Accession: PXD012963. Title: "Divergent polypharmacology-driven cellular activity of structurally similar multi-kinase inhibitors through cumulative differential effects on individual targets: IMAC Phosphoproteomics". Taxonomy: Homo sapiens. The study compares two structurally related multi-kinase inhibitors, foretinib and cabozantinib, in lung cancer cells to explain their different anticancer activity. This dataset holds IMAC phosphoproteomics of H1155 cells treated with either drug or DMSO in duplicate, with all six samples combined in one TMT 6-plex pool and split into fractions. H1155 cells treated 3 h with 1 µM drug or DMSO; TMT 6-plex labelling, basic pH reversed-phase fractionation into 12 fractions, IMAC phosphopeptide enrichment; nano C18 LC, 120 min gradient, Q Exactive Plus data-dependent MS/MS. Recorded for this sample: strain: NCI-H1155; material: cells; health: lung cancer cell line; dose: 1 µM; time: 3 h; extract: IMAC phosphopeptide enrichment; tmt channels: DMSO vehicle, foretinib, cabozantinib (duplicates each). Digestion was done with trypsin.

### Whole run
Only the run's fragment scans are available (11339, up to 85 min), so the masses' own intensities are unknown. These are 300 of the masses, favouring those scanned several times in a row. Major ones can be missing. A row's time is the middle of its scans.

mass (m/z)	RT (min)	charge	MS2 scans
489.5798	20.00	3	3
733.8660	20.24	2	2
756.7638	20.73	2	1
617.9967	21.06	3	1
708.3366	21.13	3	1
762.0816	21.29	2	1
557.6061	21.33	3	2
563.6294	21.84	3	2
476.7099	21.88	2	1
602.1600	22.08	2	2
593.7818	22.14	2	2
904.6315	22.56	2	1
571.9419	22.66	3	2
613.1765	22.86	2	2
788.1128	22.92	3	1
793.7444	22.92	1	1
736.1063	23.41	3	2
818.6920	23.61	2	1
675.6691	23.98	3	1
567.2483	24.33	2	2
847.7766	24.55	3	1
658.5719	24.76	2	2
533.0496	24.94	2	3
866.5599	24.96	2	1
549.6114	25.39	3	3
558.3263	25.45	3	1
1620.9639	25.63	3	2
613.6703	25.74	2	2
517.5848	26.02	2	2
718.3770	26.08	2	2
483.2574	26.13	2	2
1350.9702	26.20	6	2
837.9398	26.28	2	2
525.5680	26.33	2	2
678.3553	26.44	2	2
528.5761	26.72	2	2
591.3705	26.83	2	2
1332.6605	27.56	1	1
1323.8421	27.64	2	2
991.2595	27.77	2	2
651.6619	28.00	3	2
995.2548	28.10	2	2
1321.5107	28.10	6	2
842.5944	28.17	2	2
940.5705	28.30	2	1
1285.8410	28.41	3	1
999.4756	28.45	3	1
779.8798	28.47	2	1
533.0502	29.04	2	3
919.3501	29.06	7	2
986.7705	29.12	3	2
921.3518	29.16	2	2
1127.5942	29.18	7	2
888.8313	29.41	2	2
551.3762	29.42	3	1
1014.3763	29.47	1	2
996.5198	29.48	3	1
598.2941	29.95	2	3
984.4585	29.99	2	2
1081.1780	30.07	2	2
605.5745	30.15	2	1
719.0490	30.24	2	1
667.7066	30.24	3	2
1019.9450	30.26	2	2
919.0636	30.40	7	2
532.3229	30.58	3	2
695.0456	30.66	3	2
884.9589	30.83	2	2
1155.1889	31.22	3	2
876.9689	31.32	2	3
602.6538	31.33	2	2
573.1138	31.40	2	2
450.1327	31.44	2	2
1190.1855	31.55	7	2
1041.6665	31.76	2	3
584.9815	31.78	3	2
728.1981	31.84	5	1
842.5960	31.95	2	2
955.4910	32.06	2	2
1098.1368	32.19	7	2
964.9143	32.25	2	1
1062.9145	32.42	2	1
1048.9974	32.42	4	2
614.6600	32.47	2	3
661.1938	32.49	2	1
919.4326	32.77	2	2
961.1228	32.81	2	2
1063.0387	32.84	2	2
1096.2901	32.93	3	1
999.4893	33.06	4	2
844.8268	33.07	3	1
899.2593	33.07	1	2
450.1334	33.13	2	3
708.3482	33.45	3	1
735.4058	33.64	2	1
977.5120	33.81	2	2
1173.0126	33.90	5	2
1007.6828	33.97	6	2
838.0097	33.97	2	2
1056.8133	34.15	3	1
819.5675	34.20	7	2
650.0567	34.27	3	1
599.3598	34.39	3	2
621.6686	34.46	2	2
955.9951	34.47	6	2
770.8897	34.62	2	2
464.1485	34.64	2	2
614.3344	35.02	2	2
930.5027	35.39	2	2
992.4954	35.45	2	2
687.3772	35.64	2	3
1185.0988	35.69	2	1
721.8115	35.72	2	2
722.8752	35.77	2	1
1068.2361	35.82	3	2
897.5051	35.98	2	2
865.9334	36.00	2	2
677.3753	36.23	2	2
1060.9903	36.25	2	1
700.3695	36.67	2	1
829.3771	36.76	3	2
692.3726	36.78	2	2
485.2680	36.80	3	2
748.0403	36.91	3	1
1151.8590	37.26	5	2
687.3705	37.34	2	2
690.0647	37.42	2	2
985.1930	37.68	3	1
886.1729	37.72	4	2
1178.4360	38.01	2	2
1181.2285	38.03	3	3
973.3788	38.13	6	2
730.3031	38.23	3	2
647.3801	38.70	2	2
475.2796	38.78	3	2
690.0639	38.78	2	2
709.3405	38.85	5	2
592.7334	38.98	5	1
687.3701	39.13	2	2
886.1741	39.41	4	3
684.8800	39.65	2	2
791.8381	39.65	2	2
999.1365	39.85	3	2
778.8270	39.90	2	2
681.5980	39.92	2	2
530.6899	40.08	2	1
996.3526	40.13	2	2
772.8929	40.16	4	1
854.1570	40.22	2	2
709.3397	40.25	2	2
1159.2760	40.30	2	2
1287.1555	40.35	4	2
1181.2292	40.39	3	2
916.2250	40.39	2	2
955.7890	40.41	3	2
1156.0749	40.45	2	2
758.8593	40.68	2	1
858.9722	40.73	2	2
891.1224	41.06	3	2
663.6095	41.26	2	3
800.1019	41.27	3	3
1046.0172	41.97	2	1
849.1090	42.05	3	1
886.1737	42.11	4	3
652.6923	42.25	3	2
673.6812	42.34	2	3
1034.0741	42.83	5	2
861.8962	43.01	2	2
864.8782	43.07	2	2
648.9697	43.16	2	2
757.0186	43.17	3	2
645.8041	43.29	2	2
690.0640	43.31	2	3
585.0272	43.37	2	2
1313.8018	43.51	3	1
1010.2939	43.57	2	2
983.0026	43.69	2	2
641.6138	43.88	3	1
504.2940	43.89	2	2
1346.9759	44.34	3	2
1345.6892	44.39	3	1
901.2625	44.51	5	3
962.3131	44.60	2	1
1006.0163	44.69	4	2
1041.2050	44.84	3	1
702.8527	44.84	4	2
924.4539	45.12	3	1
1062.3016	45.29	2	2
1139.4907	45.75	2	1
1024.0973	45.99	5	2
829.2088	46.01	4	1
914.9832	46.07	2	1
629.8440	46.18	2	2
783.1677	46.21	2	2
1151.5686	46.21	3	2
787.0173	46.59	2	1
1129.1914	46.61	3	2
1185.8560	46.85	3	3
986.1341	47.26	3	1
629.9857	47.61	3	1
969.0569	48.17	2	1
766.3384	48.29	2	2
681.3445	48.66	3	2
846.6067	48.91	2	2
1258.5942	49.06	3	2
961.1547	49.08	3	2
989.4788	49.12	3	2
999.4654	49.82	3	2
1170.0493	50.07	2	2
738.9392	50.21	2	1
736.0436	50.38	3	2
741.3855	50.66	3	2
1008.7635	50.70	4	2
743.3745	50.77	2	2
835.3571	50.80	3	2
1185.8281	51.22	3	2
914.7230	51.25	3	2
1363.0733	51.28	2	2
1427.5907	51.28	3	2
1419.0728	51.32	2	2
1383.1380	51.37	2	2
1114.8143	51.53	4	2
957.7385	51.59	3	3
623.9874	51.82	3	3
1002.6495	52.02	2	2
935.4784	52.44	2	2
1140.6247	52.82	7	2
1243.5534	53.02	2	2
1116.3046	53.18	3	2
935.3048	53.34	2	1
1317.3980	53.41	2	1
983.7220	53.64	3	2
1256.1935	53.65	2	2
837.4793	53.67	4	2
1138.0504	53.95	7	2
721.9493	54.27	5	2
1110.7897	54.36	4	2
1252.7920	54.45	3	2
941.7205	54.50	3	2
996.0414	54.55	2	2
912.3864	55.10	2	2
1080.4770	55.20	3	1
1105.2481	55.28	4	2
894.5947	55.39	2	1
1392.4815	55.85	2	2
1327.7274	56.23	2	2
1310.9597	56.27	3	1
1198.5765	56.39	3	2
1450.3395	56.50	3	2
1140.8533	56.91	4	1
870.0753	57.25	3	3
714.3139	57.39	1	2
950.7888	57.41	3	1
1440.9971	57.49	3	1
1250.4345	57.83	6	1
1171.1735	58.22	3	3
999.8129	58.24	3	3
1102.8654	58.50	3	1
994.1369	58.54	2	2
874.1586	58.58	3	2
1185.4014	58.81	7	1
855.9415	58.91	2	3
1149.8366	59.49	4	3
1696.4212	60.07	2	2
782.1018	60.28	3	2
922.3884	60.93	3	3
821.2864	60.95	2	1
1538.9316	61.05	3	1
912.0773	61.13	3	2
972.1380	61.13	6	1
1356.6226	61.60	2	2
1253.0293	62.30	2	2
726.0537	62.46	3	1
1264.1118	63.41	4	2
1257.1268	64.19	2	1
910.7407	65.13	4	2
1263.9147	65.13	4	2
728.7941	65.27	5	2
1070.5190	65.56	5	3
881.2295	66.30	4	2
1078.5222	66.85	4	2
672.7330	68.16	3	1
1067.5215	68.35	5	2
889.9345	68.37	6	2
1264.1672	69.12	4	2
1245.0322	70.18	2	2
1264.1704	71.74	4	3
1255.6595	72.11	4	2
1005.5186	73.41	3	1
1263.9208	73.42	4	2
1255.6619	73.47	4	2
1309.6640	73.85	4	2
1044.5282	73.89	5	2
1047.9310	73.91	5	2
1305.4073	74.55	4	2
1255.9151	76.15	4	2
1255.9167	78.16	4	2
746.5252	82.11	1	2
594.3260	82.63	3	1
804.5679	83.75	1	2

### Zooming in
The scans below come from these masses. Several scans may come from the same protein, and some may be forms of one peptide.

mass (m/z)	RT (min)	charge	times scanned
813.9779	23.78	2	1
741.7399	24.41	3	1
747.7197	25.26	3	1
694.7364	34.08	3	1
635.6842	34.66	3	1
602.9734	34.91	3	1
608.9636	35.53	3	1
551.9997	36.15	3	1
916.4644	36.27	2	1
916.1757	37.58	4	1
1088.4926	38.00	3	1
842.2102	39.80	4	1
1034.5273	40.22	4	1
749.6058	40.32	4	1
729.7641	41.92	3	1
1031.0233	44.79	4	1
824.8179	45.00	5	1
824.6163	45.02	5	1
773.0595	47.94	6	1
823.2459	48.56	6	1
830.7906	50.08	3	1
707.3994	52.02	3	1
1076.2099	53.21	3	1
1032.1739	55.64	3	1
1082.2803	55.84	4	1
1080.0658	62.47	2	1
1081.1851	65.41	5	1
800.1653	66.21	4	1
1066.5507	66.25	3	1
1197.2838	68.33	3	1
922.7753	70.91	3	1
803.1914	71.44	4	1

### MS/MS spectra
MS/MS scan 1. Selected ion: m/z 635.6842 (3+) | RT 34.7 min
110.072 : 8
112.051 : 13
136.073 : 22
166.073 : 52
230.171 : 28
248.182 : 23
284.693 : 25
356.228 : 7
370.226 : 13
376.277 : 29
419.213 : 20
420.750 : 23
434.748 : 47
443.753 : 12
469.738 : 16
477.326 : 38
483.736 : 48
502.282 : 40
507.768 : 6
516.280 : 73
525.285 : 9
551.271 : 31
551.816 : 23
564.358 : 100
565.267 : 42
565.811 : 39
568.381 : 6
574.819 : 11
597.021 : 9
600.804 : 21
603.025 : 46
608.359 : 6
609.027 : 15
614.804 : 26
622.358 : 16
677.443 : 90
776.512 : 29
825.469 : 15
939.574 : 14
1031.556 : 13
Best candidate: (+229.16)-RLS(+79.97)GNEYVLSTK(+229.16)
How sure: very strong
Protein: High affinity cAMP-specific and IBMX-insensitive 3',5'-cyclic phosphodiesterase 8A (PDE8A, O60658)
Identified fragments: 230.171 (whole tag) | 284.693 (b3-H3PO4(2+)) | 370.226 (b5-H3PO4(2+)) | 376.277 (y1) | 419.213 (b5(2+)) | 434.748 (b6-H3PO4(2+)) | 477.326 (y2) | 483.736 (b6(2+)) | 516.280 (b7-H3PO4(2+)) | 564.358 (y3) | 565.267 (b7(2+)) | 565.811 (b8-H3PO4(2+)) | 568.381 (b3-H3PO4) | 603.025 (precursor-H3PO4(3+)) | 614.804 (b8(2+)) | 622.358 (b9-H3PO4(2+)) | 677.443 (y4) | 776.512 (y5) | 939.574 (y6) | 1031.556 (b7-H3PO4)

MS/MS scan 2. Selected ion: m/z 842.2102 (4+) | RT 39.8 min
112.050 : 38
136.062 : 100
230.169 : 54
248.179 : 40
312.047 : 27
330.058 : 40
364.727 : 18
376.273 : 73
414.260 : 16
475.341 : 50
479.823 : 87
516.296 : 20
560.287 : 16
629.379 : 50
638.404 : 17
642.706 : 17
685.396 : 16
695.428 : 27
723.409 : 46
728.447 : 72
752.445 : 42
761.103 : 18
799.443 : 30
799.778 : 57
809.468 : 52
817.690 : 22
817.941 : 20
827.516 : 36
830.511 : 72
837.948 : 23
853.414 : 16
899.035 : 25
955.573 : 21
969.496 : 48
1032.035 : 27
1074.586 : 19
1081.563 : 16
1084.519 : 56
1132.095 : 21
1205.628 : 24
Best candidate: [+229.1629]-GQTLVVQFTVK[+229.1629]HEQNIDC[+58.0055]GGGYVK[+229.1629]
How sure: strong
Protein: Calreticulin (CALR, P27797)
Identified fragments: 230.169 (whole tag) | 376.273 (y1) | 475.341 (y2) | 516.296 (b3) | 629.379 (b4) | 638.404 (y3) | 642.706 (b13(3+)) | 685.396 (b14(3+)) | 695.428 (y4) | 723.409 (b15(3+)) | 728.447 (b5) | 752.445 (y5) | 761.103 (b16(3+)) | 799.443 (b17(3+)) | 799.778 (b17(3+) M+1) | 809.468 (y6) | 827.516 (b6) | 830.511 (b11(2+)) | 837.948 (precursor-NH3(4+)) | 899.035 (b12(2+)) | 955.573 (b7)

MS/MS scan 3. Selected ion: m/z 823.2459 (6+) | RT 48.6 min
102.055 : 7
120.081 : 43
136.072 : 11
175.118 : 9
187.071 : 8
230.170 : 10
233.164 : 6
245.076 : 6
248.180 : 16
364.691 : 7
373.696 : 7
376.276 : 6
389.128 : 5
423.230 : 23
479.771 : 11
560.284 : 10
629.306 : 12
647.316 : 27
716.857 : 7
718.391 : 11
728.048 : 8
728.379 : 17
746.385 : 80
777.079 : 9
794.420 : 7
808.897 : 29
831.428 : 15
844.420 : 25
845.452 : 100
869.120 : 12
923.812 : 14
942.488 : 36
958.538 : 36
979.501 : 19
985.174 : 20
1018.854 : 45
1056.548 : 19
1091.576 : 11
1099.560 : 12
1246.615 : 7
Best candidate: (+229.16)-NTDSVVIFSGEGSDELTQGYIYFHK(+229.16)APSPEK(+229.16)AEEESER via the M+1 peak
How sure: moderate
Could also be: (+229.16)-NTDSVVIFSGEGSDELTQ(+0.98)GYIYFHK(+229.16)APSPEK(+229.16)AEEESER, very weak
Protein: Asparagine synthetase [glutamine-hydrolyzing] (ASNS, P08243)
Identified fragments (best match): 102.055 (immonium E) | 120.081 (immonium F) | 175.118 (y1) | 187.071 (internal GE) | 230.170 (whole tag) | 245.076 (internal DE) | 389.128 (internal EGSD) | 560.284 (b3) | 629.306 (b4-H2O) | 647.316 (b4) | 716.857 (y10(2+)) | 718.391 (a5) | 728.048 (y15(3+)) | 728.379 (b5-H2O) | 746.385 (b5) | 777.079 (y16(3+)) | 808.897 (y12(2+)) | 831.428 (y17(3+)) | 844.420 (y13(2+)) | 845.452 (b6) | 869.120 (y18(3+)) | 942.488 (y20(3+)) | 958.538 (b7) | 985.174 (y21(3+)) | 1018.854 (y22(3+)) | 1056.548 (y23(3+)) | 1091.576 (y15(2+)) | 1099.560 (y24(3+))

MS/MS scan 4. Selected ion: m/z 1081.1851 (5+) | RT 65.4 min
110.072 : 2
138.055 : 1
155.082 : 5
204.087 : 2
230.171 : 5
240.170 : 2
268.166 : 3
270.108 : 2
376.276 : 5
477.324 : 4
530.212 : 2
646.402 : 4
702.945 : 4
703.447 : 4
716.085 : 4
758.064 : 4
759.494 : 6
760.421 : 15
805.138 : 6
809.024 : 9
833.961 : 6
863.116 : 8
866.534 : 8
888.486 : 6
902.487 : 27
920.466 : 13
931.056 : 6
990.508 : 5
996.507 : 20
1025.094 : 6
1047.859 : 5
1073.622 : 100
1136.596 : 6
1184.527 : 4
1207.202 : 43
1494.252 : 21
Best candidate: (+229.16)-FLELGK(+229.16)EEDFHPELESLDGDLDPGLPSTEDVILK(+229.16)TEQVTK(+229.16) via the M+2 peak
How sure: strong
Protein: ARF GTPase-activating protein GIT1 (GIT1, Q9Y2X7)
Identified fragments: 110.072 (immonium H) | 155.082 (internal PG) | 230.171 (whole tag) | 268.166 (internal PGL) | 270.108 (internal DPG) | 376.276 (y1) | 477.324 (y2) | 530.212 (internal PSTED) | 646.402 (y7(2+)) | 702.945 (y8(2+)) | 703.447 (y8(2+) M+1) | 716.085 (y15(3+)) | 758.064 (b15(3+)) | 759.494 (y9(2+)) | 760.421 (b9(2+)) | 805.138 (y18(3+)) | 809.024 (y10(2+)) | 833.961 (b10(2+)) | 863.116 (b18(3+)) | 866.534 (y11(2+)) | 902.487 (b11(2+)) | 920.466 (b20(3+)) | 931.056 (y12(2+)) | 996.507 (b22(3+)) | 1025.094 (y14(2+)) | 1047.859 (b24(3+)) | 1073.622 (y15(2+)) | 1136.596 (b15(2+)) | 1207.202 (y18(2+)) | 1494.252 (b22(2+))

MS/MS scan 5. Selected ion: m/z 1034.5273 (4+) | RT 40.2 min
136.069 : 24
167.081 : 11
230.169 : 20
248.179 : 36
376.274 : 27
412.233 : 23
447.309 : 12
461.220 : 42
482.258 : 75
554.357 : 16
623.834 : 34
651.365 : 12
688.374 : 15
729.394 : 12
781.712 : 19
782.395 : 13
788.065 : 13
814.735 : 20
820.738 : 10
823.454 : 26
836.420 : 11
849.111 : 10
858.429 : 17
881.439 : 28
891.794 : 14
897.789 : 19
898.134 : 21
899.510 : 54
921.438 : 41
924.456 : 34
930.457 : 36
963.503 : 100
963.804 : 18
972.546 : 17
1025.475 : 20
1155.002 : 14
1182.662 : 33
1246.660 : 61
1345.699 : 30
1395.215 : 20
Best candidate: [+229.1629]-RVS[+79.9663]GPDPK[+229.1629]PGSNC[+58.0055]SPAQSVLSEVPSVPTNGM[+15.9949]AK[+229.1629]
How sure: strong
Protein: Ubiquitin-like modifier-activating enzyme 1 (UBA1, P22314)
Identified fragments: 230.169 (whole tag) | 376.274 (y1) | 412.233 (b6-H3PO4(2+)) | 447.309 (y2) | 461.220 (b6(2+)) | 482.258 (y7(2+)) | 554.357 (b3-H3PO4) | 623.834 (y10(2+)) | 651.365 (y4) | 688.374 (b8(2+)) | 823.454 (b6-H3PO4) | 899.510 (y7-CH4SO) | 921.438 (b6) | 963.503 (y7) | 963.804 (b23(3+)) | 1182.662 (y10-CH4SO) | 1246.660 (y10)

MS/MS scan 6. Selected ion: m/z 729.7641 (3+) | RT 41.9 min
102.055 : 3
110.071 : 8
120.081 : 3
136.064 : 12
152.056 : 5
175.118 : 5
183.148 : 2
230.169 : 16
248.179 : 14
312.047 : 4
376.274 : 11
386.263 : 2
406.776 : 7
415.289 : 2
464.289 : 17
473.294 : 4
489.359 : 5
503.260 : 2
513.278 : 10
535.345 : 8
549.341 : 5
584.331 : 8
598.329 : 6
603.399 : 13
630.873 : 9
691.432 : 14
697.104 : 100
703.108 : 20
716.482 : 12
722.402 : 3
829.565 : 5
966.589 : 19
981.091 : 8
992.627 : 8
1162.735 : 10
Best candidate: (+229.16)-RK(+229.16)S(+79.97)DGIYIINLK(+229.16)
How sure: very strong
Protein: Small ribosomal subunit protein uS2B (RPSA2, A0A8I5KQE6) (or a close relative)
Identified fragments: 230.169 (whole tag) | 376.274 (y1) | 406.776 (b3-H3PO4(2+)) | 415.289 (y5(2+)) | 464.289 (b4-H3PO4(2+)) | 489.359 (y2) | 513.278 (b4(2+)) | 549.341 (b6-H3PO4(2+)) | 598.329 (b6(2+)) | 603.399 (y3) | 630.873 (b7-H3PO4(2+)) | 697.104 (precursor-H3PO4(3+)) | 716.482 (y4) | 829.565 (y5) | 992.627 (y6) | 1162.735 (y8)

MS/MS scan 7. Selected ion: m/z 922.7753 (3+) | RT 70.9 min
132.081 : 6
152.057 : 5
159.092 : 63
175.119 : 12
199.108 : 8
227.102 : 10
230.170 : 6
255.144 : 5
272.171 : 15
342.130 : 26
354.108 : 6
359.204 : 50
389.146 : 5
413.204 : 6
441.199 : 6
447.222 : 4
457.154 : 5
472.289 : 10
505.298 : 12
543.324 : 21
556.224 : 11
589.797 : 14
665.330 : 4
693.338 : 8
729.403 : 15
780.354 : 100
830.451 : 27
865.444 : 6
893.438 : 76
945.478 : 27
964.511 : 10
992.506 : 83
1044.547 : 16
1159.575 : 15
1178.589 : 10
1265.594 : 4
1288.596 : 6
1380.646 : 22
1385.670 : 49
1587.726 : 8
Best candidate: [+229.1629]-GAFC[+58.0055]DLVWSDPEDVDTWAISPR
How sure: strong
Protein: Serine/threonine-protein phosphatase 6 catalytic subunit (PPP6C, O00743)
Identified fragments: 159.092 (immonium W) | 175.119 (y1) | 199.108 (internal PE-CO) | 227.102 (internal PE) | 230.170 (whole tag) | 255.144 (y2-NH3) | 272.171 (y2) | 342.130 (internal DPE) | 359.204 (y3) | 389.146 (internal WSD) | 441.199 (internal PEDV) | 457.154 (internal DPED) | 472.289 (y4) | 505.298 (b3) | 543.324 (y5) | 556.224 (internal PEDVD) | 693.338 (y12(2+)) | 729.403 (y6) | 830.451 (y7) | 945.478 (y8) | 1044.547 (y9) | 1159.575 (y10) | 1385.670 (y12) | 1587.726 (y14)

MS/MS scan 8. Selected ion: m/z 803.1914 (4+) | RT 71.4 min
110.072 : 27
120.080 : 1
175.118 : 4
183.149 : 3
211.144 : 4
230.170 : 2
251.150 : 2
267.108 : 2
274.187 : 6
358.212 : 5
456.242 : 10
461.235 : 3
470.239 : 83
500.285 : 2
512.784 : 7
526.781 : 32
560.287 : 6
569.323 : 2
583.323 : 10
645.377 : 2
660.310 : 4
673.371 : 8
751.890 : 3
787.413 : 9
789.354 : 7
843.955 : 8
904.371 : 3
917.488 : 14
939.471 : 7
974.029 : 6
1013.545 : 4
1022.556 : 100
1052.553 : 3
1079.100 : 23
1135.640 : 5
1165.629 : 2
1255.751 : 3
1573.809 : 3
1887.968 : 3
Best candidate: [+229.1629]-DNTIEHLLPLFLAQLK[+229.1629]DEC[+58.0055]PEVR
How sure: strong
Protein: Serine/threonine-protein phosphatase 2A 65 kDa regulatory subunit A alpha isoform (PPP2R1A, P30153)
Identified fragments: 110.072 (immonium H) | 120.080 (immonium F) | 175.118 (y1) | 183.149 (internal LP-CO) | 211.144 (internal LP) | 230.170 (whole tag) | 251.150 (internal HL) | 267.108 (internal EH) | 274.187 (y2) | 358.212 (internal PLF) | 461.235 (b6-H2O(2+)) | 470.239 (b6(2+)) | 500.285 (y4) | 526.781 (b7(2+)) | 560.287 (b3) | 583.323 (b8(2+)) | 645.377 (a4) | 673.371 (b4) | 939.471 (b6) | 1052.553 (b7) | 1165.629 (b8)

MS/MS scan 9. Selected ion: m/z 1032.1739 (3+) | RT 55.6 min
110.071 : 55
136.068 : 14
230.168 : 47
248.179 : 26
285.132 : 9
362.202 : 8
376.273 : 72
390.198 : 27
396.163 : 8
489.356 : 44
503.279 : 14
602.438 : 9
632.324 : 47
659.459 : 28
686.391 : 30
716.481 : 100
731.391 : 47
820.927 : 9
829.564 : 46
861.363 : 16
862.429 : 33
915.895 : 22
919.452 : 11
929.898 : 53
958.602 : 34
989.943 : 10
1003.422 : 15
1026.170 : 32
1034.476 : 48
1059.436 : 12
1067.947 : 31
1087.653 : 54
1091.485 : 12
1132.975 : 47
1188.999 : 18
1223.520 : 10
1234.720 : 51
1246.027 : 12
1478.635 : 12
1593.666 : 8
Best candidate: [+229.1629]-C[+58.0055]IEVMGDGC[+58.0055]LNNEHFEELGGILK[+229.1629]
How sure: strong
Protein: Importin-5 (IPO5, O00410)
Identified fragments: 110.071 (immonium H) | 230.168 (whole tag) | 285.132 (internal HF) | 376.273 (y1) | 489.356 (y2) | 602.438 (y3) | 659.459 (y4) | 686.391 (y10(2+)) | 716.481 (y5) | 829.564 (y6) | 958.602 (y7) | 1087.653 (y8) | 1234.720 (y9)

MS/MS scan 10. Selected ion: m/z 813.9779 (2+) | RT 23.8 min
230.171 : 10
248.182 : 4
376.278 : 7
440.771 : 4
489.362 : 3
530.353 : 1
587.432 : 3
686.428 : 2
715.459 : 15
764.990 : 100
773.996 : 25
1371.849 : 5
Best candidate: (+229.16)-K(+229.16)TGS(+79.97)PEIK(+229.16)
How sure: strong
Could also be: (+229.16)-K(+229.16)T(+79.97)GSPEIK(+229.16), very weak
Protein: Histone-lysine N-methyltransferase NSD3 (NSD3, Q9BZ95)
Identified fragments (best match): 230.171 (whole tag) | 376.278 (y1) | 489.362 (y2) | 587.432 (b1) | 715.459 (y4) | 764.990 (precursor-H3PO4(2+))

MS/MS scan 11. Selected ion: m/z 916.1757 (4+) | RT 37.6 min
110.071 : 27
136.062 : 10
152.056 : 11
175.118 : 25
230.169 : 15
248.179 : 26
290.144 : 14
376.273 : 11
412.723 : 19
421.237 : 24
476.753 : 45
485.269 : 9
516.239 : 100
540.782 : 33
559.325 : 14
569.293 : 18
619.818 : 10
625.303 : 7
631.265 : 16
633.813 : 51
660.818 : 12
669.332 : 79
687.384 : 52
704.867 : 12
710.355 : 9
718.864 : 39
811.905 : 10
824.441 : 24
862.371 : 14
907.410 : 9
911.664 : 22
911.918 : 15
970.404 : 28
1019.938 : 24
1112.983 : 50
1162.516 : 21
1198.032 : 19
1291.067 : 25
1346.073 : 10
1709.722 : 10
Best candidate: (+229.16)-DTIQHQQGEAVWVSEGK(+229.16)MEGMDDDPEDR via the M+1 peak
How sure: very strong
Protein: Tight junction protein 2 (TJP2, Q9UDY2)
Identified fragments: 110.071 (immonium H) | 175.118 (y1) | 230.169 (whole tag) | 290.144 (y2) | 412.723 (b5(2+)) | 476.753 (b6(2+)) | 516.239 (y4) | 540.782 (b7(2+)) | 559.325 (b3) | 569.293 (b8(2+)) | 625.303 (b9-NH3(2+)) | 631.265 (y5) | 633.813 (b9(2+)) | 660.818 (b10-NH3(2+)) | 669.332 (b10(2+)) | 687.384 (b4) | 710.355 (b11-NH3(2+)) | 718.864 (b11(2+)) | 811.905 (b12(2+)) | 824.441 (b5) | 862.371 (y13(2+)) | 911.664 (precursor-NH3(4+)) | 911.918 (precursor-NH3(4+) M+1) | 970.404 (y15(2+)) | 1019.938 (y16(2+)) | 1112.983 (y17(2+)) | 1162.516 (y18(2+)) | 1198.032 (y19(2+)) | 1291.067 (y21(2+))

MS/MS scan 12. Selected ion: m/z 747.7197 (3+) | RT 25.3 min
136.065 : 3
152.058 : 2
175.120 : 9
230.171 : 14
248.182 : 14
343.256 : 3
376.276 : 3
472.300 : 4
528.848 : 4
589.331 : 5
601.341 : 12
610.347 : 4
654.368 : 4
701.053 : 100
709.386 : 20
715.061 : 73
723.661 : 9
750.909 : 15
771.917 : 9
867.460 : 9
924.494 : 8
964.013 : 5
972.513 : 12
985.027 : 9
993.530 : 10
Best candidate: (+229.16)-LEEPPELNRQS(+79.97)PNPRR
How sure: strong
Protein: Interferon regulatory factor 2-binding protein 2 (IRF2BP2, Q7Z5L9)
Identified fragments: 175.120 (y1) | 230.171 (whole tag) | 343.256 (b1) | 472.300 (b2) | 601.341 (b3) | 610.347 (y10-H3PO4(2+)) | 654.368 (b9(2+)) | 709.386 (b10-H2O(2+)) | 715.061 (precursor-H3PO4(3+)) | 771.917 (y13-H3PO4(2+)) | 924.494 (b6) | 985.027 (b15-H3PO4(2+))

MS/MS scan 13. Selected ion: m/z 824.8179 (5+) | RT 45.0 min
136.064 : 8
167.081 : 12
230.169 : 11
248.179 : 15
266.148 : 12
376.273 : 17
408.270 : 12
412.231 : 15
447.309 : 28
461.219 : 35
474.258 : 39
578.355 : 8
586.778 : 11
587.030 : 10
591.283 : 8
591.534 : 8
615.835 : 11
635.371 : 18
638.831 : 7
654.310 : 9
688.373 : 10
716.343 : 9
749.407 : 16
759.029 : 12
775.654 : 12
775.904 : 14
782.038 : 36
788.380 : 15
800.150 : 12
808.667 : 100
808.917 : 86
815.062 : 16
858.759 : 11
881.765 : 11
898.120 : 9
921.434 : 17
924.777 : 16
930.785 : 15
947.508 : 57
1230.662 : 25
Best candidate: [+229.1629]-RVS[+79.9663]GPDPK[+229.1629]PGSNC[+58.0055]SPAQSVLSEVPSVPTNGMAK[+229.1629] via the M+1 peak
How sure: weak
Could also be: [+229.1629]-RVS[+79.9663]GPDPK[+229.1629]PGSN[+0.9840]C[+58.0055]SPAQSVLSEVPSVPTNGMAK[+229.1629], very weak; [+229.1629]-RVS[+79.9663]GPDPK[+229.1629]PGSNC[+58.0055]SPAQ[+0.9840]SVLSEVPSVPTNGMAK[+229.1629], very weak
Protein: Ubiquitin-like modifier-activating enzyme 1 (UBA1, P22314)
Identified fragments (best match): 230.169 (whole tag) | 376.273 (y1) | 412.231 (b6-H3PO4(2+)) | 447.309 (y2) | 461.219 (b6(2+)) | 474.258 (y7(2+)) | 578.355 (y3) | 615.835 (y10(2+)) | 635.371 (y4) | 688.373 (b8(2+)) | 716.343 (b16(3+)) | 749.407 (y5) | 759.029 (b17(3+)) | 808.917 (b11(2+)) | 858.759 (b20(3+)) | 921.434 (b6) | 930.785 (b22(3+)) | 947.508 (y7) | 1230.662 (y10)

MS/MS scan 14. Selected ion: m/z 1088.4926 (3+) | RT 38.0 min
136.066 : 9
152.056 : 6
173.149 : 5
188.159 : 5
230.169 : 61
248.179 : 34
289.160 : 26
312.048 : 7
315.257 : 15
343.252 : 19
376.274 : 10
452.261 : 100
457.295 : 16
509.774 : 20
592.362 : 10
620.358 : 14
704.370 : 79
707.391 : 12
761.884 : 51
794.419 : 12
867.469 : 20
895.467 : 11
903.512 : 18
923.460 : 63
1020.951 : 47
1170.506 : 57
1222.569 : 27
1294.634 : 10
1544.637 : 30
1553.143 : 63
Best candidate: [+229.1629]-INYSSEPSDC[+58.0055]NEDDLFEDK[+229.1629]QENR
How sure: strong
Protein: Fanconi anemia group B protein (FANCB, Q8NB91)
Identified fragments: 230.169 (whole tag) | 289.160 (y2) | 315.257 (a1) | 343.252 (b1) | 452.261 (y5(2+)) | 457.295 (b2) | 509.774 (y6(2+)) | 592.362 (a3) | 620.358 (b3) | 704.370 (y9(2+)) | 707.391 (b4) | 761.884 (y10(2+)) | 794.419 (b5) | 895.467 (a6) | 903.512 (y5) | 923.460 (b6) | 1222.569 (b9)

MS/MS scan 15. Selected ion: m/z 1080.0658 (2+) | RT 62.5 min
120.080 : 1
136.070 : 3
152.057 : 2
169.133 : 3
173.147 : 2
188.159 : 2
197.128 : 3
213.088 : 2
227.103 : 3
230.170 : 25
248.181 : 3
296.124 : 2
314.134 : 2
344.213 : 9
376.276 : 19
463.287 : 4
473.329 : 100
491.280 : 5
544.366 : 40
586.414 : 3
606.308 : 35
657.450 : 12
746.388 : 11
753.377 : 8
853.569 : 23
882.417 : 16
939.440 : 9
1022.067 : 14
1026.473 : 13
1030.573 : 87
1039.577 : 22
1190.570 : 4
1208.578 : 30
Best candidate: (+229.16)-NFDFEGSLS(+79.97)PVIAPK(+229.16)
How sure: very strong
Protein: Anaphase-promoting complex subunit 1 (ANAPC1, Q9H1A4)
Identified fragments: 120.080 (immonium F) | 169.133 (internal PV-CO) | 197.128 (internal PV) | 230.170 (whole tag) | 344.213 (b1) | 376.276 (y1) | 463.287 (a2) | 473.329 (y2) | 491.280 (b2) | 544.366 (y3) | 606.308 (b3) | 657.450 (y4) | 753.377 (b4) | 853.569 (y6) | 882.417 (b5) | 939.440 (b6) | 1026.473 (b7) | 1208.578 (b9-H3PO4)

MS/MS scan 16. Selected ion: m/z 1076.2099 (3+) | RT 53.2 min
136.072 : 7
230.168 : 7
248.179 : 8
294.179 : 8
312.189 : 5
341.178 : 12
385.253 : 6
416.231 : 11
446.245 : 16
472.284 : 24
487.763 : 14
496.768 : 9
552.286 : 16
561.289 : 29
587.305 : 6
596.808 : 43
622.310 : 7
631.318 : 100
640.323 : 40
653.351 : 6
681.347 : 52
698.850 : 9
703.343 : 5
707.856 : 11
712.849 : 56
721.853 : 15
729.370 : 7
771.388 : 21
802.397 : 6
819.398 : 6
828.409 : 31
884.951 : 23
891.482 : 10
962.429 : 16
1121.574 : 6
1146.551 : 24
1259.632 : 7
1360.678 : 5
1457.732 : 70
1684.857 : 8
Best candidate: [+229.1629]-ADHQPLTEASYVNLPTIALC[+58.0055]NTDSPLR
How sure: strong
Protein: Small ribosomal subunit protein uS2B (RPSA2, A0A8I5KQE6) (or a close relative)
Identified fragments: 136.072 (immonium Y) | 230.168 (whole tag) | 294.179 (internal PLT-H2O) | 312.189 (internal PLT) | 341.178 (b4(2+)) | 385.253 (y3) | 416.231 (b2) | 446.245 (b6(2+)) | 472.284 (y4) | 487.763 (b7-H2O(2+)) | 496.768 (b7(2+)) | 552.286 (b8-H2O(2+)) | 561.289 (b8(2+)) | 587.305 (y5) | 596.808 (b9(2+)) | 631.318 (b10-H2O(2+)) | 640.323 (b10(2+)) | 653.351 (a4) | 681.347 (b4) | 712.849 (b11-H2O(2+)) | 721.853 (b11(2+)) | 771.388 (b12(2+)) | 802.397 (y7) | 819.398 (b13-H2O(2+)) | 828.409 (b13(2+)) | 884.951 (b14(2+)) | 891.482 (b6) | 1121.574 (b8)

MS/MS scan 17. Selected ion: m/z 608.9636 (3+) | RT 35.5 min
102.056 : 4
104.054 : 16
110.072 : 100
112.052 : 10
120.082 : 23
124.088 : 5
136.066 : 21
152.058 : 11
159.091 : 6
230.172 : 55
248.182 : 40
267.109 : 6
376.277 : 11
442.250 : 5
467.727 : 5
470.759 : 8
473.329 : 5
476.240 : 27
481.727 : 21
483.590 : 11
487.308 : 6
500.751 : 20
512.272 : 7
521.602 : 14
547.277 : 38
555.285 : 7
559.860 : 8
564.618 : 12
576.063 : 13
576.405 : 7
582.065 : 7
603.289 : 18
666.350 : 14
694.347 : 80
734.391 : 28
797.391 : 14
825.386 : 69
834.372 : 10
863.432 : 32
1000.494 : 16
Best candidate: (+229.16)-MDAFMHEK(+229.16)NED
How sure: very strong
Protein: Deoxyhypusine synthase (DHPS, P49366)
Identified fragments: 102.056 (immonium E) | 104.054 (immonium M) | 110.072 (immonium H) | 120.082 (immonium F) | 230.172 (whole tag) | 267.109 (internal HE) | 476.240 (b2) | 481.727 (b6(2+)) | 487.308 (internal EK(+229.16)) | 500.751 (y6(2+)) | 547.277 (b3) | 603.289 (precursor-NH3(3+)) | 666.350 (a4) | 694.347 (b4) | 734.391 (y4) | 797.391 (a5) | 825.386 (b5) | 863.432 (y5) | 1000.494 (y6)

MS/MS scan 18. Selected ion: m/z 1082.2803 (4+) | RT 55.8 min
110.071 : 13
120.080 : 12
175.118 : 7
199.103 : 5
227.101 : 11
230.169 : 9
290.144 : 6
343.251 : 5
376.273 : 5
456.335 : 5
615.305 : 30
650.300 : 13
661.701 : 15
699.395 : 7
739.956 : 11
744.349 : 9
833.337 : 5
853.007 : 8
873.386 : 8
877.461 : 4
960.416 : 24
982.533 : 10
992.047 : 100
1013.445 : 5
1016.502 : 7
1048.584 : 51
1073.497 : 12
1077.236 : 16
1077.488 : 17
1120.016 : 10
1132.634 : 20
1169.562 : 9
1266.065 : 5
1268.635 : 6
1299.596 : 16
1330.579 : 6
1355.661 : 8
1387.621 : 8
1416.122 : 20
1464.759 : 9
Best candidate: (+229.16)-K(+229.16)LK(+229.16)YEEPEYDIPAFGFDS(+79.97)EPELSEEPVEDR via the M+1 peak
How sure: strong
Protein: SH3 and PX domain-containing protein 2A (SH3PXD2A, Q5TCZ1)
Identified fragments: 120.080 (immonium F) | 175.118 (y1) | 227.101 (internal EP) | 230.169 (whole tag) | 290.144 (y2) | 615.305 (y5) | 650.300 (y11(2+)) | 661.701 (b10(3+)) | 699.395 (b11(3+)) | 739.956 (b6(2+)) | 744.349 (y6) | 853.007 (b8(2+)) | 873.386 (y7) | 960.416 (y8) | 992.047 (b10(2+)) | 1048.584 (b11(2+)) | 1073.497 (y9) | 1132.634 (b13(2+)) | 1299.596 (y11) | 1464.759 (b19-H3PO4(2+))

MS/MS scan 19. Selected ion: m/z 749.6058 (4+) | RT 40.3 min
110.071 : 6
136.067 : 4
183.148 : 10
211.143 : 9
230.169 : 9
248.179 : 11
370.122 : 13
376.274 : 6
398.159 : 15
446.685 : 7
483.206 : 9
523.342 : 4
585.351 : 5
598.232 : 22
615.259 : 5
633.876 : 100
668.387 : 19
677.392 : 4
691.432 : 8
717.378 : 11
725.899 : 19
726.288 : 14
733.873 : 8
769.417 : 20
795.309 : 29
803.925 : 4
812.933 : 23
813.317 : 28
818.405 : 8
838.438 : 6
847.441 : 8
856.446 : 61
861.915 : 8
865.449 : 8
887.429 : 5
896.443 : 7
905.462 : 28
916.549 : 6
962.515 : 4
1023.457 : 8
Best candidate: (+42.01)-M(+15.99)EDLDQSPLVSSSDS(+79.97)PPRPQPAFK(+229.16)
How sure: very strong
Protein: Reticulon-4 (RTN4, Q9NQC3)
Identified fragments: 183.148 (internal PL-CO) | 211.143 (internal PL) | 230.169 (whole tag) | 370.122 (b3-CH4SO) | 376.274 (y1) | 483.206 (b4-CH4SO) | 523.342 (y2) | 585.351 (y8(2+)) | 598.232 (b5-CH4SO) | 633.876 (y9(2+)) | 668.387 (y10-H3PO4(2+)) | 691.432 (y4) | 717.378 (y10(2+)) | 725.899 (y11-H3PO4(2+)) | 726.288 (b6-CH4SO) | 769.417 (y12-H3PO4(2+)) | 812.933 (y13-H3PO4(2+)) | 818.405 (y12(2+)) | 856.446 (y14-H3PO4(2+)) | 861.915 (y13(2+)) | 896.443 (y14-H2O(2+)) | 916.549 (y6) | 962.515 (y16-H3PO4(2+)) | 1023.457 (b9-CH4SO)

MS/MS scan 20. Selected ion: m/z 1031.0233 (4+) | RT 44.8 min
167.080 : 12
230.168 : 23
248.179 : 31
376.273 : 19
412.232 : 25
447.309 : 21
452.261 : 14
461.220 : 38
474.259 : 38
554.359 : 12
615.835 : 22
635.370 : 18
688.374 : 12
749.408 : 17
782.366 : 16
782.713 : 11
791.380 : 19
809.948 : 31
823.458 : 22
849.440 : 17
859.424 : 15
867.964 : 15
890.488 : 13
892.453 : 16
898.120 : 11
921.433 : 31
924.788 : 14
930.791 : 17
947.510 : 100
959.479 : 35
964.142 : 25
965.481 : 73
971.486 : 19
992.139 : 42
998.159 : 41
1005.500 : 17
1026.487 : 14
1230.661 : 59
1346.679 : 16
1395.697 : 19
Best candidate: [+229.1629]-RVS[+79.9663]GPDPK[+229.1629]PGSNC[+58.0055]SPAQSVLSEVPSVPTNGMAK[+229.1629] via the M+2 peak
How sure: strong
Could also be: [+229.1629]-RVS[+79.9663]GPDPK[+229.1629]PGSN[+0.9840]C[+58.0055]SPAQSVLSEVPSVPTNGMAK[+229.1629] via the M+1 peak, very weak
Protein: Ubiquitin-like modifier-activating enzyme 1 (UBA1, P22314)
Identified fragments (best match): 230.168 (whole tag) | 376.273 (y1) | 412.232 (b6-H3PO4(2+)) | 447.309 (y2) | 461.220 (b6(2+)) | 474.259 (y7(2+)) | 554.359 (b3-H3PO4) | 615.835 (y10(2+)) | 635.370 (y4) | 688.374 (b8(2+)) | 749.408 (y5) | 823.458 (b6-H3PO4) | 921.433 (b6) | 947.510 (y7) | 1230.661 (y10) | 1346.679 (b22-H3PO4(2+))

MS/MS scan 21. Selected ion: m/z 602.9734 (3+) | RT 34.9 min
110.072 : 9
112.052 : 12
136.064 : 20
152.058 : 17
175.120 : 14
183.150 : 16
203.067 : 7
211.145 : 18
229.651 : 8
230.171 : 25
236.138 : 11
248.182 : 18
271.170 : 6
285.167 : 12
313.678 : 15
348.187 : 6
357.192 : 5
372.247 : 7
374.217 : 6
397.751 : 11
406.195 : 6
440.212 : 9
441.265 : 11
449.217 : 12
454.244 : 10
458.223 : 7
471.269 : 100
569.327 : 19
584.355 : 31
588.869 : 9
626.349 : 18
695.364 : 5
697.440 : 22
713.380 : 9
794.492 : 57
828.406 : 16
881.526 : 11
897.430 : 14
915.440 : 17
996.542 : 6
Best candidate: (+229.16)-AAS(+79.97)QGSDSPLLPAQR
How sure: very strong
Protein: SH3 and PX domain-containing protein 2A (SH3PXD2A, Q5TCZ1)
Identified fragments: 175.120 (y1) | 183.150 (internal PL-CO) | 203.067 (internal SD) | 211.145 (internal PL) | 230.171 (whole tag) | 236.138 (y4(2+)) | 285.167 (y2-H2O) | 357.192 (y3-NH3) | 372.247 (b2) | 374.217 (y3) | 397.751 (y7(2+)) | 441.265 (y8(2+)) | 454.244 (y4-NH3) | 471.269 (y4) | 569.327 (b4-H3PO4) | 584.355 (y5) | 626.349 (b5-H3PO4) | 697.440 (y6) | 713.380 (b6-H3PO4) | 794.492 (y7) | 828.406 (b7-H3PO4) | 881.526 (y8) | 915.440 (b8-H3PO4)

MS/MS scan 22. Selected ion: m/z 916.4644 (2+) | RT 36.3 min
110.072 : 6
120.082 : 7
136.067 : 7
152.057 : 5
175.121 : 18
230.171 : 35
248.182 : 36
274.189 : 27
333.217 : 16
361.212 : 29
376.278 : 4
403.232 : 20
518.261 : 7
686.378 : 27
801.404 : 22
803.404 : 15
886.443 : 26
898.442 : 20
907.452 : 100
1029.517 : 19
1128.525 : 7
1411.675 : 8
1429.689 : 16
Best candidate: (+229.16)-MPLDDLDREDEVR
How sure: very strong
Protein: Nuclear pore complex protein Nup107 (NUP107, P57740)
Identified fragments: 175.121 (y1) | 230.171 (whole tag) | 274.189 (y2) | 333.217 (a1) | 361.212 (b1) | 403.232 (y3) | 518.261 (y4) | 686.378 (b4) | 801.404 (b5) | 803.404 (y6) | 907.452 (precursor-H2O(2+)) | 1029.517 (b7) | 1128.525 (y9-H2O) | 1411.675 (b10-H2O) | 1429.689 (b10)

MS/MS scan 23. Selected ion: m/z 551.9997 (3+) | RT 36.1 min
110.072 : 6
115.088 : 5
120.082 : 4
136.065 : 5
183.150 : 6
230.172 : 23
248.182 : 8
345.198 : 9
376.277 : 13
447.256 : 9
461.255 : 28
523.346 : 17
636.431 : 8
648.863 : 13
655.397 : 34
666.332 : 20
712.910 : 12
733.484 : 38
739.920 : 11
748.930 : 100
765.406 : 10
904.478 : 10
Best candidate: (+229.16)-DTYGVRPLFK(+229.16)
How sure: very strong
Protein: Asparagine synthetase [glutamine-hydrolyzing] (ASNS, P08243)
Identified fragments: 120.082 (immonium F) | 230.172 (whole tag) | 345.198 (b1) | 376.277 (y1) | 461.255 (b6(2+)) | 523.346 (y2) | 636.431 (y3) | 655.397 (y9(2+)) | 666.332 (b4) | 733.484 (y4) | 765.406 (b5) | 904.478 (b6-NH3)

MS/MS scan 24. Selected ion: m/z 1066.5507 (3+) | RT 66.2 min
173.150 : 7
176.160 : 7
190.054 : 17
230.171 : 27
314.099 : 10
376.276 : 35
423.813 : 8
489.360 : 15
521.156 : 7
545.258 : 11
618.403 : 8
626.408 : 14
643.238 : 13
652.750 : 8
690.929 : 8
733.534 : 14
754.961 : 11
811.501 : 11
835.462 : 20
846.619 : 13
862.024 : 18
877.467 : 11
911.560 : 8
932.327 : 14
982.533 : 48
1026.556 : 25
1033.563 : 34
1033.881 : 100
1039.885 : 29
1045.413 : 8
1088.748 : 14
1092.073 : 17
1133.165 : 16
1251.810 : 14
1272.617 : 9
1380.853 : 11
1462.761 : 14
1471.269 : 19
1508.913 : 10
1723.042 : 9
Best candidate: (+229.16)-S(+79.97)MDSSDLSDGAVTLQEYLELK(+229.16)K(+229.16) via the M+1 peak
How sure: strong
Protein: ARF GTPase-activating protein GIT1 (GIT1, Q9Y2X7)
Identified fragments: 230.171 (whole tag) | 376.276 (y1) | 423.813 (y3(2+)) | 545.258 (b3-H3PO4) | 626.408 (y6(2+)) | 643.238 (b3) | 690.929 (y7(2+)) | 733.534 (y2) | 754.961 (y8(2+)) | 811.501 (y9(2+)) | 846.619 (y3) | 862.024 (y10(2+)) | 911.560 (y11(2+)) | 932.327 (b6) | 1033.563 (precursor-H3PO4(3+)) | 1045.413 (b7) | 1088.748 (y5) | 1133.165 (y16(2+)) | 1251.810 (y6) | 1380.853 (y7) | 1508.913 (y8) | 1723.042 (y10)

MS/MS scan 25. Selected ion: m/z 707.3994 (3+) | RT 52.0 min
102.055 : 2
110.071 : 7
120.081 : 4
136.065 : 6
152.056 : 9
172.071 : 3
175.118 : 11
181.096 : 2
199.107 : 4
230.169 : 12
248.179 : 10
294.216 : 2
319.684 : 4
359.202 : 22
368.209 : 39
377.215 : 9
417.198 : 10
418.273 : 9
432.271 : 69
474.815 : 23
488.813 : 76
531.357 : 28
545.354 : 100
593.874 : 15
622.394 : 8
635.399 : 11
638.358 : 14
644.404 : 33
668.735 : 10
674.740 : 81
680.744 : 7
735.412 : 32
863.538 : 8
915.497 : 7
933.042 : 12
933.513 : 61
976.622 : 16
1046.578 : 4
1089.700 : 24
Best candidate: (+229.16)-K(+229.16)FELLPTPPLS(+79.97)PSR
How sure: very strong
Protein: Myc proto-oncogene protein (MYC, P01106) (or a close relative)
Identified fragments: 102.055 (immonium E) | 120.081 (immonium F) | 175.118 (y1) | 181.096 (internal PT-H2O) | 199.107 (internal PT) | 230.169 (whole tag) | 294.216 (b1(2+)) | 319.684 (y6-H3PO4(2+)) | 359.202 (y3) | 368.209 (y7-H3PO4(2+)) | 417.198 (y7(2+)) | 432.271 (b3(2+)) | 488.813 (b4(2+)) | 545.354 (b5(2+)) | 593.874 (b6(2+)) | 635.399 (b7-H2O(2+)) | 638.358 (y6-H3PO4) | 644.404 (b7(2+)) | 674.740 (precursor-H3PO4(3+)) | 735.412 (y7-H3PO4) | 863.538 (b3) | 933.513 (y9-H3PO4) | 976.622 (b4) | 1089.700 (b5)

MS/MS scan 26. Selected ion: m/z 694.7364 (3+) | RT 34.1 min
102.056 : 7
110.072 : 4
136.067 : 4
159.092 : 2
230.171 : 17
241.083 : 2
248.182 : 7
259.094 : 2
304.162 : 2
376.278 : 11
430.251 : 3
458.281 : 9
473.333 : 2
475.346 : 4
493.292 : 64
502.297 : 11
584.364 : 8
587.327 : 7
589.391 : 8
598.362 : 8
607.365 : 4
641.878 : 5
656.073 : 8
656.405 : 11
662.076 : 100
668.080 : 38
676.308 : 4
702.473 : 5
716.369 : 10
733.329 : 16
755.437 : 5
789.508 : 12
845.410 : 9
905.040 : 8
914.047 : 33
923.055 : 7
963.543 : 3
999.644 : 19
Best candidate: (+229.16)-AEEK(+229.16)S(+79.97)PISINVK(+229.16)
How sure: very strong
Protein: Cyclin-L1 (CCNL1, Q9UK58)
Identified fragments: 102.056 (immonium E) | 230.171 (whole tag) | 241.083 (internal EE-H2O) | 259.094 (internal EE) | 376.278 (y1) | 430.251 (b2) | 475.346 (y2) | 493.292 (b5-H3PO4(2+)) | 589.391 (y3) | 598.362 (b7-H3PO4(2+)) | 641.878 (b8-H3PO4(2+)) | 662.076 (precursor-H3PO4(3+)) | 702.473 (y4) | 755.437 (b10-H3PO4(2+)) | 789.508 (y5) | 999.644 (y7)

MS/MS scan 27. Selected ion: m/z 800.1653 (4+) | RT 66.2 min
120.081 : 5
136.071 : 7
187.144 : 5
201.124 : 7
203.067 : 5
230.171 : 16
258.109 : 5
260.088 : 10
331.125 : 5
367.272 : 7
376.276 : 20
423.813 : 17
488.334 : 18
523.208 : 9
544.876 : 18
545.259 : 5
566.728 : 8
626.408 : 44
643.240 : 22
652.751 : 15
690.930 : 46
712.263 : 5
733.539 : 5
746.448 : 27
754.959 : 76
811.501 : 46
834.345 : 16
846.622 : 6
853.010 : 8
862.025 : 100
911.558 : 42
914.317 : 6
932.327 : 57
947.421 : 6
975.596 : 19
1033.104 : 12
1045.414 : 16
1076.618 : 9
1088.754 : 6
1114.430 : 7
Best candidate: (+229.16)-S(+79.97)MDSSDLSDGAVTLQEYLELK(+229.16)K(+229.16) via the M+1 peak
How sure: very strong
Protein: ARF GTPase-activating protein GIT1 (GIT1, Q9Y2X7)
Identified fragments: 201.124 (internal LS) | 203.067 (internal DS) | 230.171 (whole tag) | 258.109 (internal QE) | 260.088 (internal SDG) | 331.125 (internal SDGA) | 367.272 (y2(2+)) | 376.276 (y1) | 423.813 (y3(2+)) | 488.334 (y4(2+)) | 544.876 (y5(2+)) | 545.259 (b3-H3PO4) | 626.408 (y6(2+)) | 643.240 (b3) | 690.930 (y7(2+)) | 712.263 (b4-H2O) | 733.539 (y2) | 746.448 (y8-NH3(2+)) | 754.959 (y8(2+)) | 811.501 (y9(2+)) | 834.345 (b6-H3PO4) | 846.622 (y3) | 862.025 (y10(2+)) | 911.558 (y11(2+)) | 914.317 (b6-H2O) | 932.327 (b6) | 975.596 (y13(2+)) | 1033.104 (y14(2+)) | 1045.414 (b7) | 1076.618 (y15(2+)) | 1088.754 (y5) | 1114.430 (b8-H2O)

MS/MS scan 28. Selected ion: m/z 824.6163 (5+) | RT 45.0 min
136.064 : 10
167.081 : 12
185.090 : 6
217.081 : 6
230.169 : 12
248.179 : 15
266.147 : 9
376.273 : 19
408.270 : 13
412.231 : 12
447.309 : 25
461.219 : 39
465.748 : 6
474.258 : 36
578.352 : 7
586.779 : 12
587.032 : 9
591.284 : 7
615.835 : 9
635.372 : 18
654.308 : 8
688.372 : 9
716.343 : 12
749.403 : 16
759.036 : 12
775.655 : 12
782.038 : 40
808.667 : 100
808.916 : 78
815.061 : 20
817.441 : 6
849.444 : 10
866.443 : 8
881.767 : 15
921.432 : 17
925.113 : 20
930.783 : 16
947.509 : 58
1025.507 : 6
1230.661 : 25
Against scan 5, the neutral mass is about 16.03 Da lighter. Shared peaks include that scan's b6, b6(2+), b8(2+), y1 and y2.
Best candidate: [+229.1629]-RVS[+79.9663]GPDPK[+229.1629]PGSNC[+58.0055]SPAQSVLSEVPSVPTNGMAK[+229.1629]
How sure: strong
Protein: Ubiquitin-like modifier-activating enzyme 1 (UBA1, P22314)
Identified fragments: 167.081 (internal SP-H2O) | 185.090 (internal SP) | 217.081 (internal SE) | 230.169 (whole tag) | 376.273 (y1) | 412.231 (b6-H3PO4(2+)) | 447.309 (y2) | 461.219 (b6(2+)) | 465.748 (y7-NH3(2+)) | 474.258 (y7(2+)) | 578.352 (y3) | 615.835 (y10(2+)) | 635.372 (y4) | 688.372 (b8(2+)) | 716.343 (b16(3+)) | 759.036 (b17(3+)) | 921.432 (b6) | 930.783 (b22(3+)) | 947.509 (y7) | 1230.661 (y10)

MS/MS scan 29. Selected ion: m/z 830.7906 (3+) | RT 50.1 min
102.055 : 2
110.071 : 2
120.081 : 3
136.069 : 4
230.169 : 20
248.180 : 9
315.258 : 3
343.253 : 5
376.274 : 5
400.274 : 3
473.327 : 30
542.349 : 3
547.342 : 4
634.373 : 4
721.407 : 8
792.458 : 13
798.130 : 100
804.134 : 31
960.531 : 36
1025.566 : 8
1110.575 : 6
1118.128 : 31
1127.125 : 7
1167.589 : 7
Best candidate: (+229.16)-LGFSSPYEGVLNK(+229.16)S(+79.97)PK(+229.16)
How sure: very strong
Protein: Unconventional myosin-IXb (MYO9B, Q13459)
Identified fragments: 102.055 (immonium E) | 120.081 (immonium F) | 230.169 (whole tag) | 315.258 (a1) | 343.253 (b1) | 376.274 (y1) | 400.274 (b2) | 473.327 (y2) | 542.349 (y3-H3PO4) | 547.342 (b3) | 634.373 (b4) | 721.407 (b5) | 798.130 (precursor-H3PO4(3+)) | 960.531 (b14-H3PO4(2+)) | 1025.566 (y15-H3PO4(2+)) | 1167.589 (b9)

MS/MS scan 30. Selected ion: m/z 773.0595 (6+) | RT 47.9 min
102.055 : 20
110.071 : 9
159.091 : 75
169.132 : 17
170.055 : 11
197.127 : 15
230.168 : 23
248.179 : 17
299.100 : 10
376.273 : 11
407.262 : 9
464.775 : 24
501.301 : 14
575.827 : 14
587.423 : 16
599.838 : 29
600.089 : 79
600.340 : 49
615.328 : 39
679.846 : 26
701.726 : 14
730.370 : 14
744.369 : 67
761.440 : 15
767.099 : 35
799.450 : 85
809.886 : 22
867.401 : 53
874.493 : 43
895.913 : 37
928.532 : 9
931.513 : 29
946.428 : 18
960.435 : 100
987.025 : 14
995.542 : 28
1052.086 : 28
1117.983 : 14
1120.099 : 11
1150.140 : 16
Best candidate: (+229.16)-K(+229.16)PEDWDEEMDGEWEPPVIQNPEYK(+229.16)GEWK(+229.16)PR via the M+3 peak
How sure: very strong
Protein: Calreticulin (CALR, P27797)
Identified fragments: 102.055 (immonium E) | 159.091 (immonium W) | 169.132 (internal PV-CO) | 197.127 (internal PV) | 230.168 (whole tag) | 407.262 (b3(2+)) | 464.775 (b4(2+)) | 587.423 (b1) | 615.328 (b6(2+)) | 679.846 (b7(2+)) | 701.726 (y13(3+)) | 744.369 (b8(2+)) | 761.440 (y8(2+)) | 767.099 (y15(3+)) | 799.450 (y16(3+)) | 809.886 (b9(2+)) | 867.401 (b10(2+)) | 874.493 (y10(2+)) | 895.913 (b11(2+)) | 931.513 (y11(2+)) | 960.435 (b12(2+)) | 987.025 (y12-NH3(2+)) | 995.542 (y12(2+)) | 1052.086 (y13(2+)) | 1117.983 (b14(2+)) | 1150.140 (y15(2+))

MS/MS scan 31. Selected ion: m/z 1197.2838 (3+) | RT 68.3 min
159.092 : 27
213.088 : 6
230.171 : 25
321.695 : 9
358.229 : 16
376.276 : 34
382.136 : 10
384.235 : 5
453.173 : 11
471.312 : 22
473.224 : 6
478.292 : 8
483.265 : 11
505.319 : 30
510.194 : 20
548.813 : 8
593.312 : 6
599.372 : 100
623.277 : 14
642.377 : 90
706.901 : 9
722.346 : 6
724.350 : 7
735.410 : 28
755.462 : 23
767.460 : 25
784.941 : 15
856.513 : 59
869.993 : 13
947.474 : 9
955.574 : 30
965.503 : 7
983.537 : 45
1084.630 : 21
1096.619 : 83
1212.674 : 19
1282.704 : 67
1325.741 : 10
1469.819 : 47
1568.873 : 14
Best candidate: (+229.16)-QLQPASELWSS(+79.97)DGAAGLVGSLQEVTIHEK(+229.16) via the M+1 peak
How sure: moderate
Could also be: (+229.16)-QLQPASELWS(+79.97)SDGAAGLVGSLQEVTIHEK(+229.16) via the M+1 peak, very weak
Protein: Anaphase-promoting complex subunit 1 (ANAPC1, Q9H1A4)
Identified fragments (best match): 159.092 (immonium W) | 230.171 (whole tag) | 321.695 (y3(2+)) | 358.229 (b1) | 376.276 (y1) | 471.312 (b2) | 478.292 (y6(2+)) | 505.319 (y2) | 599.372 (b3) | 642.377 (y3) | 706.901 (y10(2+)) | 735.410 (y11(2+)) | 755.462 (y4) | 767.460 (b5) | 784.941 (y12(2+)) | 856.513 (y5) | 869.993 (y14(2+)) | 955.574 (y6) | 983.537 (b7) | 1084.630 (y7) | 1096.619 (b8) | 1212.674 (y8) | 1282.704 (b9) | 1469.819 (y11) | 1568.873 (y12)

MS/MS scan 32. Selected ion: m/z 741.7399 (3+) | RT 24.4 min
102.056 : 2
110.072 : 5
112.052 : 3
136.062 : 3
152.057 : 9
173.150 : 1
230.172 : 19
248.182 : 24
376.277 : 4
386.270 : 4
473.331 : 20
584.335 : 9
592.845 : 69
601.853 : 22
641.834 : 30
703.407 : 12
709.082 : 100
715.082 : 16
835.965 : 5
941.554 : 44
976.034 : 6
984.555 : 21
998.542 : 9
Best candidate: (+229.16)-RS(+79.97)EQK(+229.16)DPLEEPK(+229.16)
How sure: very strong
Protein: Ubiquitin carboxyl-terminal hydrolase 42 (USP42, Q9H9J4)
Identified fragments: 102.056 (immonium E) | 230.172 (whole tag) | 376.277 (y1) | 386.270 (b1) | 473.331 (y2) | 584.335 (b3-H3PO4) | 592.845 (b6-H3PO4(2+)) | 641.834 (b6(2+)) | 709.082 (precursor-H3PO4(3+)) | 941.554 (y6)

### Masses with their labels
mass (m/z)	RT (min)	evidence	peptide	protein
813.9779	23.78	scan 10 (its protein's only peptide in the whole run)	(+229.16)-K(+229.16)TGS(+79.97)PEIK(+229.16) (site uncertain)	NSD3 (rests on one peptide)
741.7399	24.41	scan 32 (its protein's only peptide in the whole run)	(+229.16)-RS(+79.97)EQK(+229.16)DPLEEPK(+229.16)	USP42 (rests on one peptide)
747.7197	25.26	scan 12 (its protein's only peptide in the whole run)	(+229.16)-LEEPPELNRQS(+79.97)PNPRR	IRF2BP2 (rests on one peptide)
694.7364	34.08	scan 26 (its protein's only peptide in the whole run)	(+229.16)-AEEK(+229.16)S(+79.97)PISINVK(+229.16)	CCNL1 (rests on one peptide)
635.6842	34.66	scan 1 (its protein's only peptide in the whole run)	(+229.16)-RLS(+79.97)GNEYVLSTK(+229.16)	PDE8A (rests on one peptide)
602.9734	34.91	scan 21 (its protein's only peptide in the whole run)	(+229.16)-AAS(+79.97)QGSDSPLLPAQR	SH3PXD2A (rests on one peptide)
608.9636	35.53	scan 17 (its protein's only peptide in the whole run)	(+229.16)-MDAFMHEK(+229.16)NED	DHPS (rests on one peptide)
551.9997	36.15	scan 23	(+229.16)-DTYGVRPLFK(+229.16)	ASNS
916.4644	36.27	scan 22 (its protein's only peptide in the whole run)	(+229.16)-MPLDDLDREDEVR	NUP107 (rests on one peptide)
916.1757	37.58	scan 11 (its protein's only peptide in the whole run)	(+229.16)-DTIQHQQGEAVWVSEGK(+229.16)MEGMDDDPEDR via the M+1 peak	TJP2 (rests on one peptide)
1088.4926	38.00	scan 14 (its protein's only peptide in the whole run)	[+229.1629]-INYSSEPSDC[+58.0055]NEDDLFEDK[+229.1629]QENR	FANCB (rests on one peptide)
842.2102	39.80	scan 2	[+229.1629]-GQTLVVQFTVK[+229.1629]HEQNIDC[+58.0055]GGGYVK[+229.1629]	CALR
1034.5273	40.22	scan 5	[+229.1629]-RVS[+79.9663]GPDPK[+229.1629]PGSNC[+58.0055]SPAQSVLSEVPSVPTNGM[+15.9949]AK[+229.1629]	UBA1
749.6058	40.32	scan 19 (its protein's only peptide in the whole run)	(+42.01)-M(+15.99)EDLDQSPLVSSSDS(+79.97)PPRPQPAFK(+229.16)	RTN4 (rests on one peptide)
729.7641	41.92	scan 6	(+229.16)-RK(+229.16)S(+79.97)DGIYIINLK(+229.16)	RPSA2 (or a close relative)
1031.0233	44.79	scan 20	[+229.1629]-RVS[+79.9663]GPDPK[+229.1629]PGSNC[+58.0055]SPAQSVLSEVPSVPTNGMAK[+229.1629] via the M+2 peak	UBA1
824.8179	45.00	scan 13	[+229.1629]-RVS[+79.9663]GPDPK[+229.1629]PGSNC[+58.0055]SPAQSVLSEVPSVPTNGMAK[+229.1629] via the M+1 peak (uncertain)	UBA1
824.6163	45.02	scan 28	[+229.1629]-RVS[+79.9663]GPDPK[+229.1629]PGSNC[+58.0055]SPAQSVLSEVPSVPTNGMAK[+229.1629]	UBA1
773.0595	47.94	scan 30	(+229.16)-K(+229.16)PEDWDEEMDGEWEPPVIQNPEYK(+229.16)GEWK(+229.16)PR via the M+3 peak	CALR
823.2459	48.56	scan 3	(+229.16)-NTDSVVIFSGEGSDELTQGYIYFHK(+229.16)APSPEK(+229.16)AEEESER via the M+1 peak (uncertain)	ASNS
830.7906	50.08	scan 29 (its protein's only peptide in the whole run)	(+229.16)-LGFSSPYEGVLNK(+229.16)S(+79.97)PK(+229.16)	MYO9B (rests on one peptide)
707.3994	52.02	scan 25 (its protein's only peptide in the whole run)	(+229.16)-K(+229.16)FELLPTPPLS(+79.97)PSR	MYC (or a close relative) (rests on one peptide)
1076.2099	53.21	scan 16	[+229.1629]-ADHQPLTEASYVNLPTIALC[+58.0055]NTDSPLR	RPSA2 (or a close relative)
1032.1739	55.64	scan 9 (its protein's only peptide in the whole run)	[+229.1629]-C[+58.0055]IEVMGDGC[+58.0055]LNNEHFEELGGILK[+229.1629]	IPO5 (rests on one peptide)
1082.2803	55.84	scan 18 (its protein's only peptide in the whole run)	(+229.16)-K(+229.16)LK(+229.16)YEEPEYDIPAFGFDS(+79.97)EPELSEEPVEDR via the M+1 peak	SH3PXD2A (rests on one peptide)
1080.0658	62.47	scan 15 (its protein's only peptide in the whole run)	(+229.16)-NFDFEGSLS(+79.97)PVIAPK(+229.16)	ANAPC1 (rests on one peptide)
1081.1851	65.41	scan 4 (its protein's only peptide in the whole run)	(+229.16)-FLELGK(+229.16)EEDFHPELESLDGDLDPGLPSTEDVILK(+229.16)TEQVTK(+229.16) via the M+2 peak	GIT1 (rests on one peptide)
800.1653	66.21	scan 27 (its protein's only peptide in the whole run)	(+229.16)-S(+79.97)MDSSDLSDGAVTLQEYLELK(+229.16)K(+229.16) via the M+1 peak	GIT1 (rests on one peptide)
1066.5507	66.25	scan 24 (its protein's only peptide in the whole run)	(+229.16)-S(+79.97)MDSSDLSDGAVTLQEYLELK(+229.16)K(+229.16) via the M+1 peak	GIT1 (rests on one peptide)
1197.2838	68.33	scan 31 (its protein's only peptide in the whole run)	(+229.16)-QLQPASELWSS(+79.97)DGAAGLVGSLQEVTIHEK(+229.16) via the M+1 peak (site uncertain)	ANAPC1 (rests on one peptide)
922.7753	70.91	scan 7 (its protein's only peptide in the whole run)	[+229.1629]-GAFC[+58.0055]DLVWSDPEDVDTWAISPR	PPP6C (rests on one peptide)
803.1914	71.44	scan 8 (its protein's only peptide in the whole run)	[+229.1629]-DNTIEHLLPLFLAQLK[+229.1629]DEC[+58.0055]PEVR	PPP2R1A (rests on one peptide)

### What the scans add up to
- Scans 2 and 30: 2 peptides of Calreticulin (CALR, P27797). These scans cover residues 88-111 and 249-278 of its 417 residues.
- Scans 3 and 23: 2 peptides of Asparagine synthetase [glutamine-hydrolyzing] (ASNS, P08243). These scans cover residues 138-147 and 355-392 of its 561 residues.
- Scans 4, 24 and 27: 2 peptides of ARF GTPase-activating protein GIT1 (GIT1, Q9Y2X7). These scans cover residues 410-431 and 615-654 of its 761 residues.
- Scans 6 and 16: 2 peptides of Small ribosomal subunit protein uS2B (RPSA2, A0A8I5KQE6). These scans cover residues 41-52 and 129-155 of its 295 residues. Each could also come from a close relative.
- Scans 15 and 31: 2 peptides of Anaphase-promoting complex subunit 1 (ANAPC1, Q9H1A4). These scans cover residues 41-69 and 680-694 of its 1944 residues.
- Scans 18 and 21: 2 peptides of SH3 and PX domain-containing protein 2A (SH3PXD2A, Q5TCZ1). These scans cover residues 550-579 and 1036-1050 of its 1133 residues.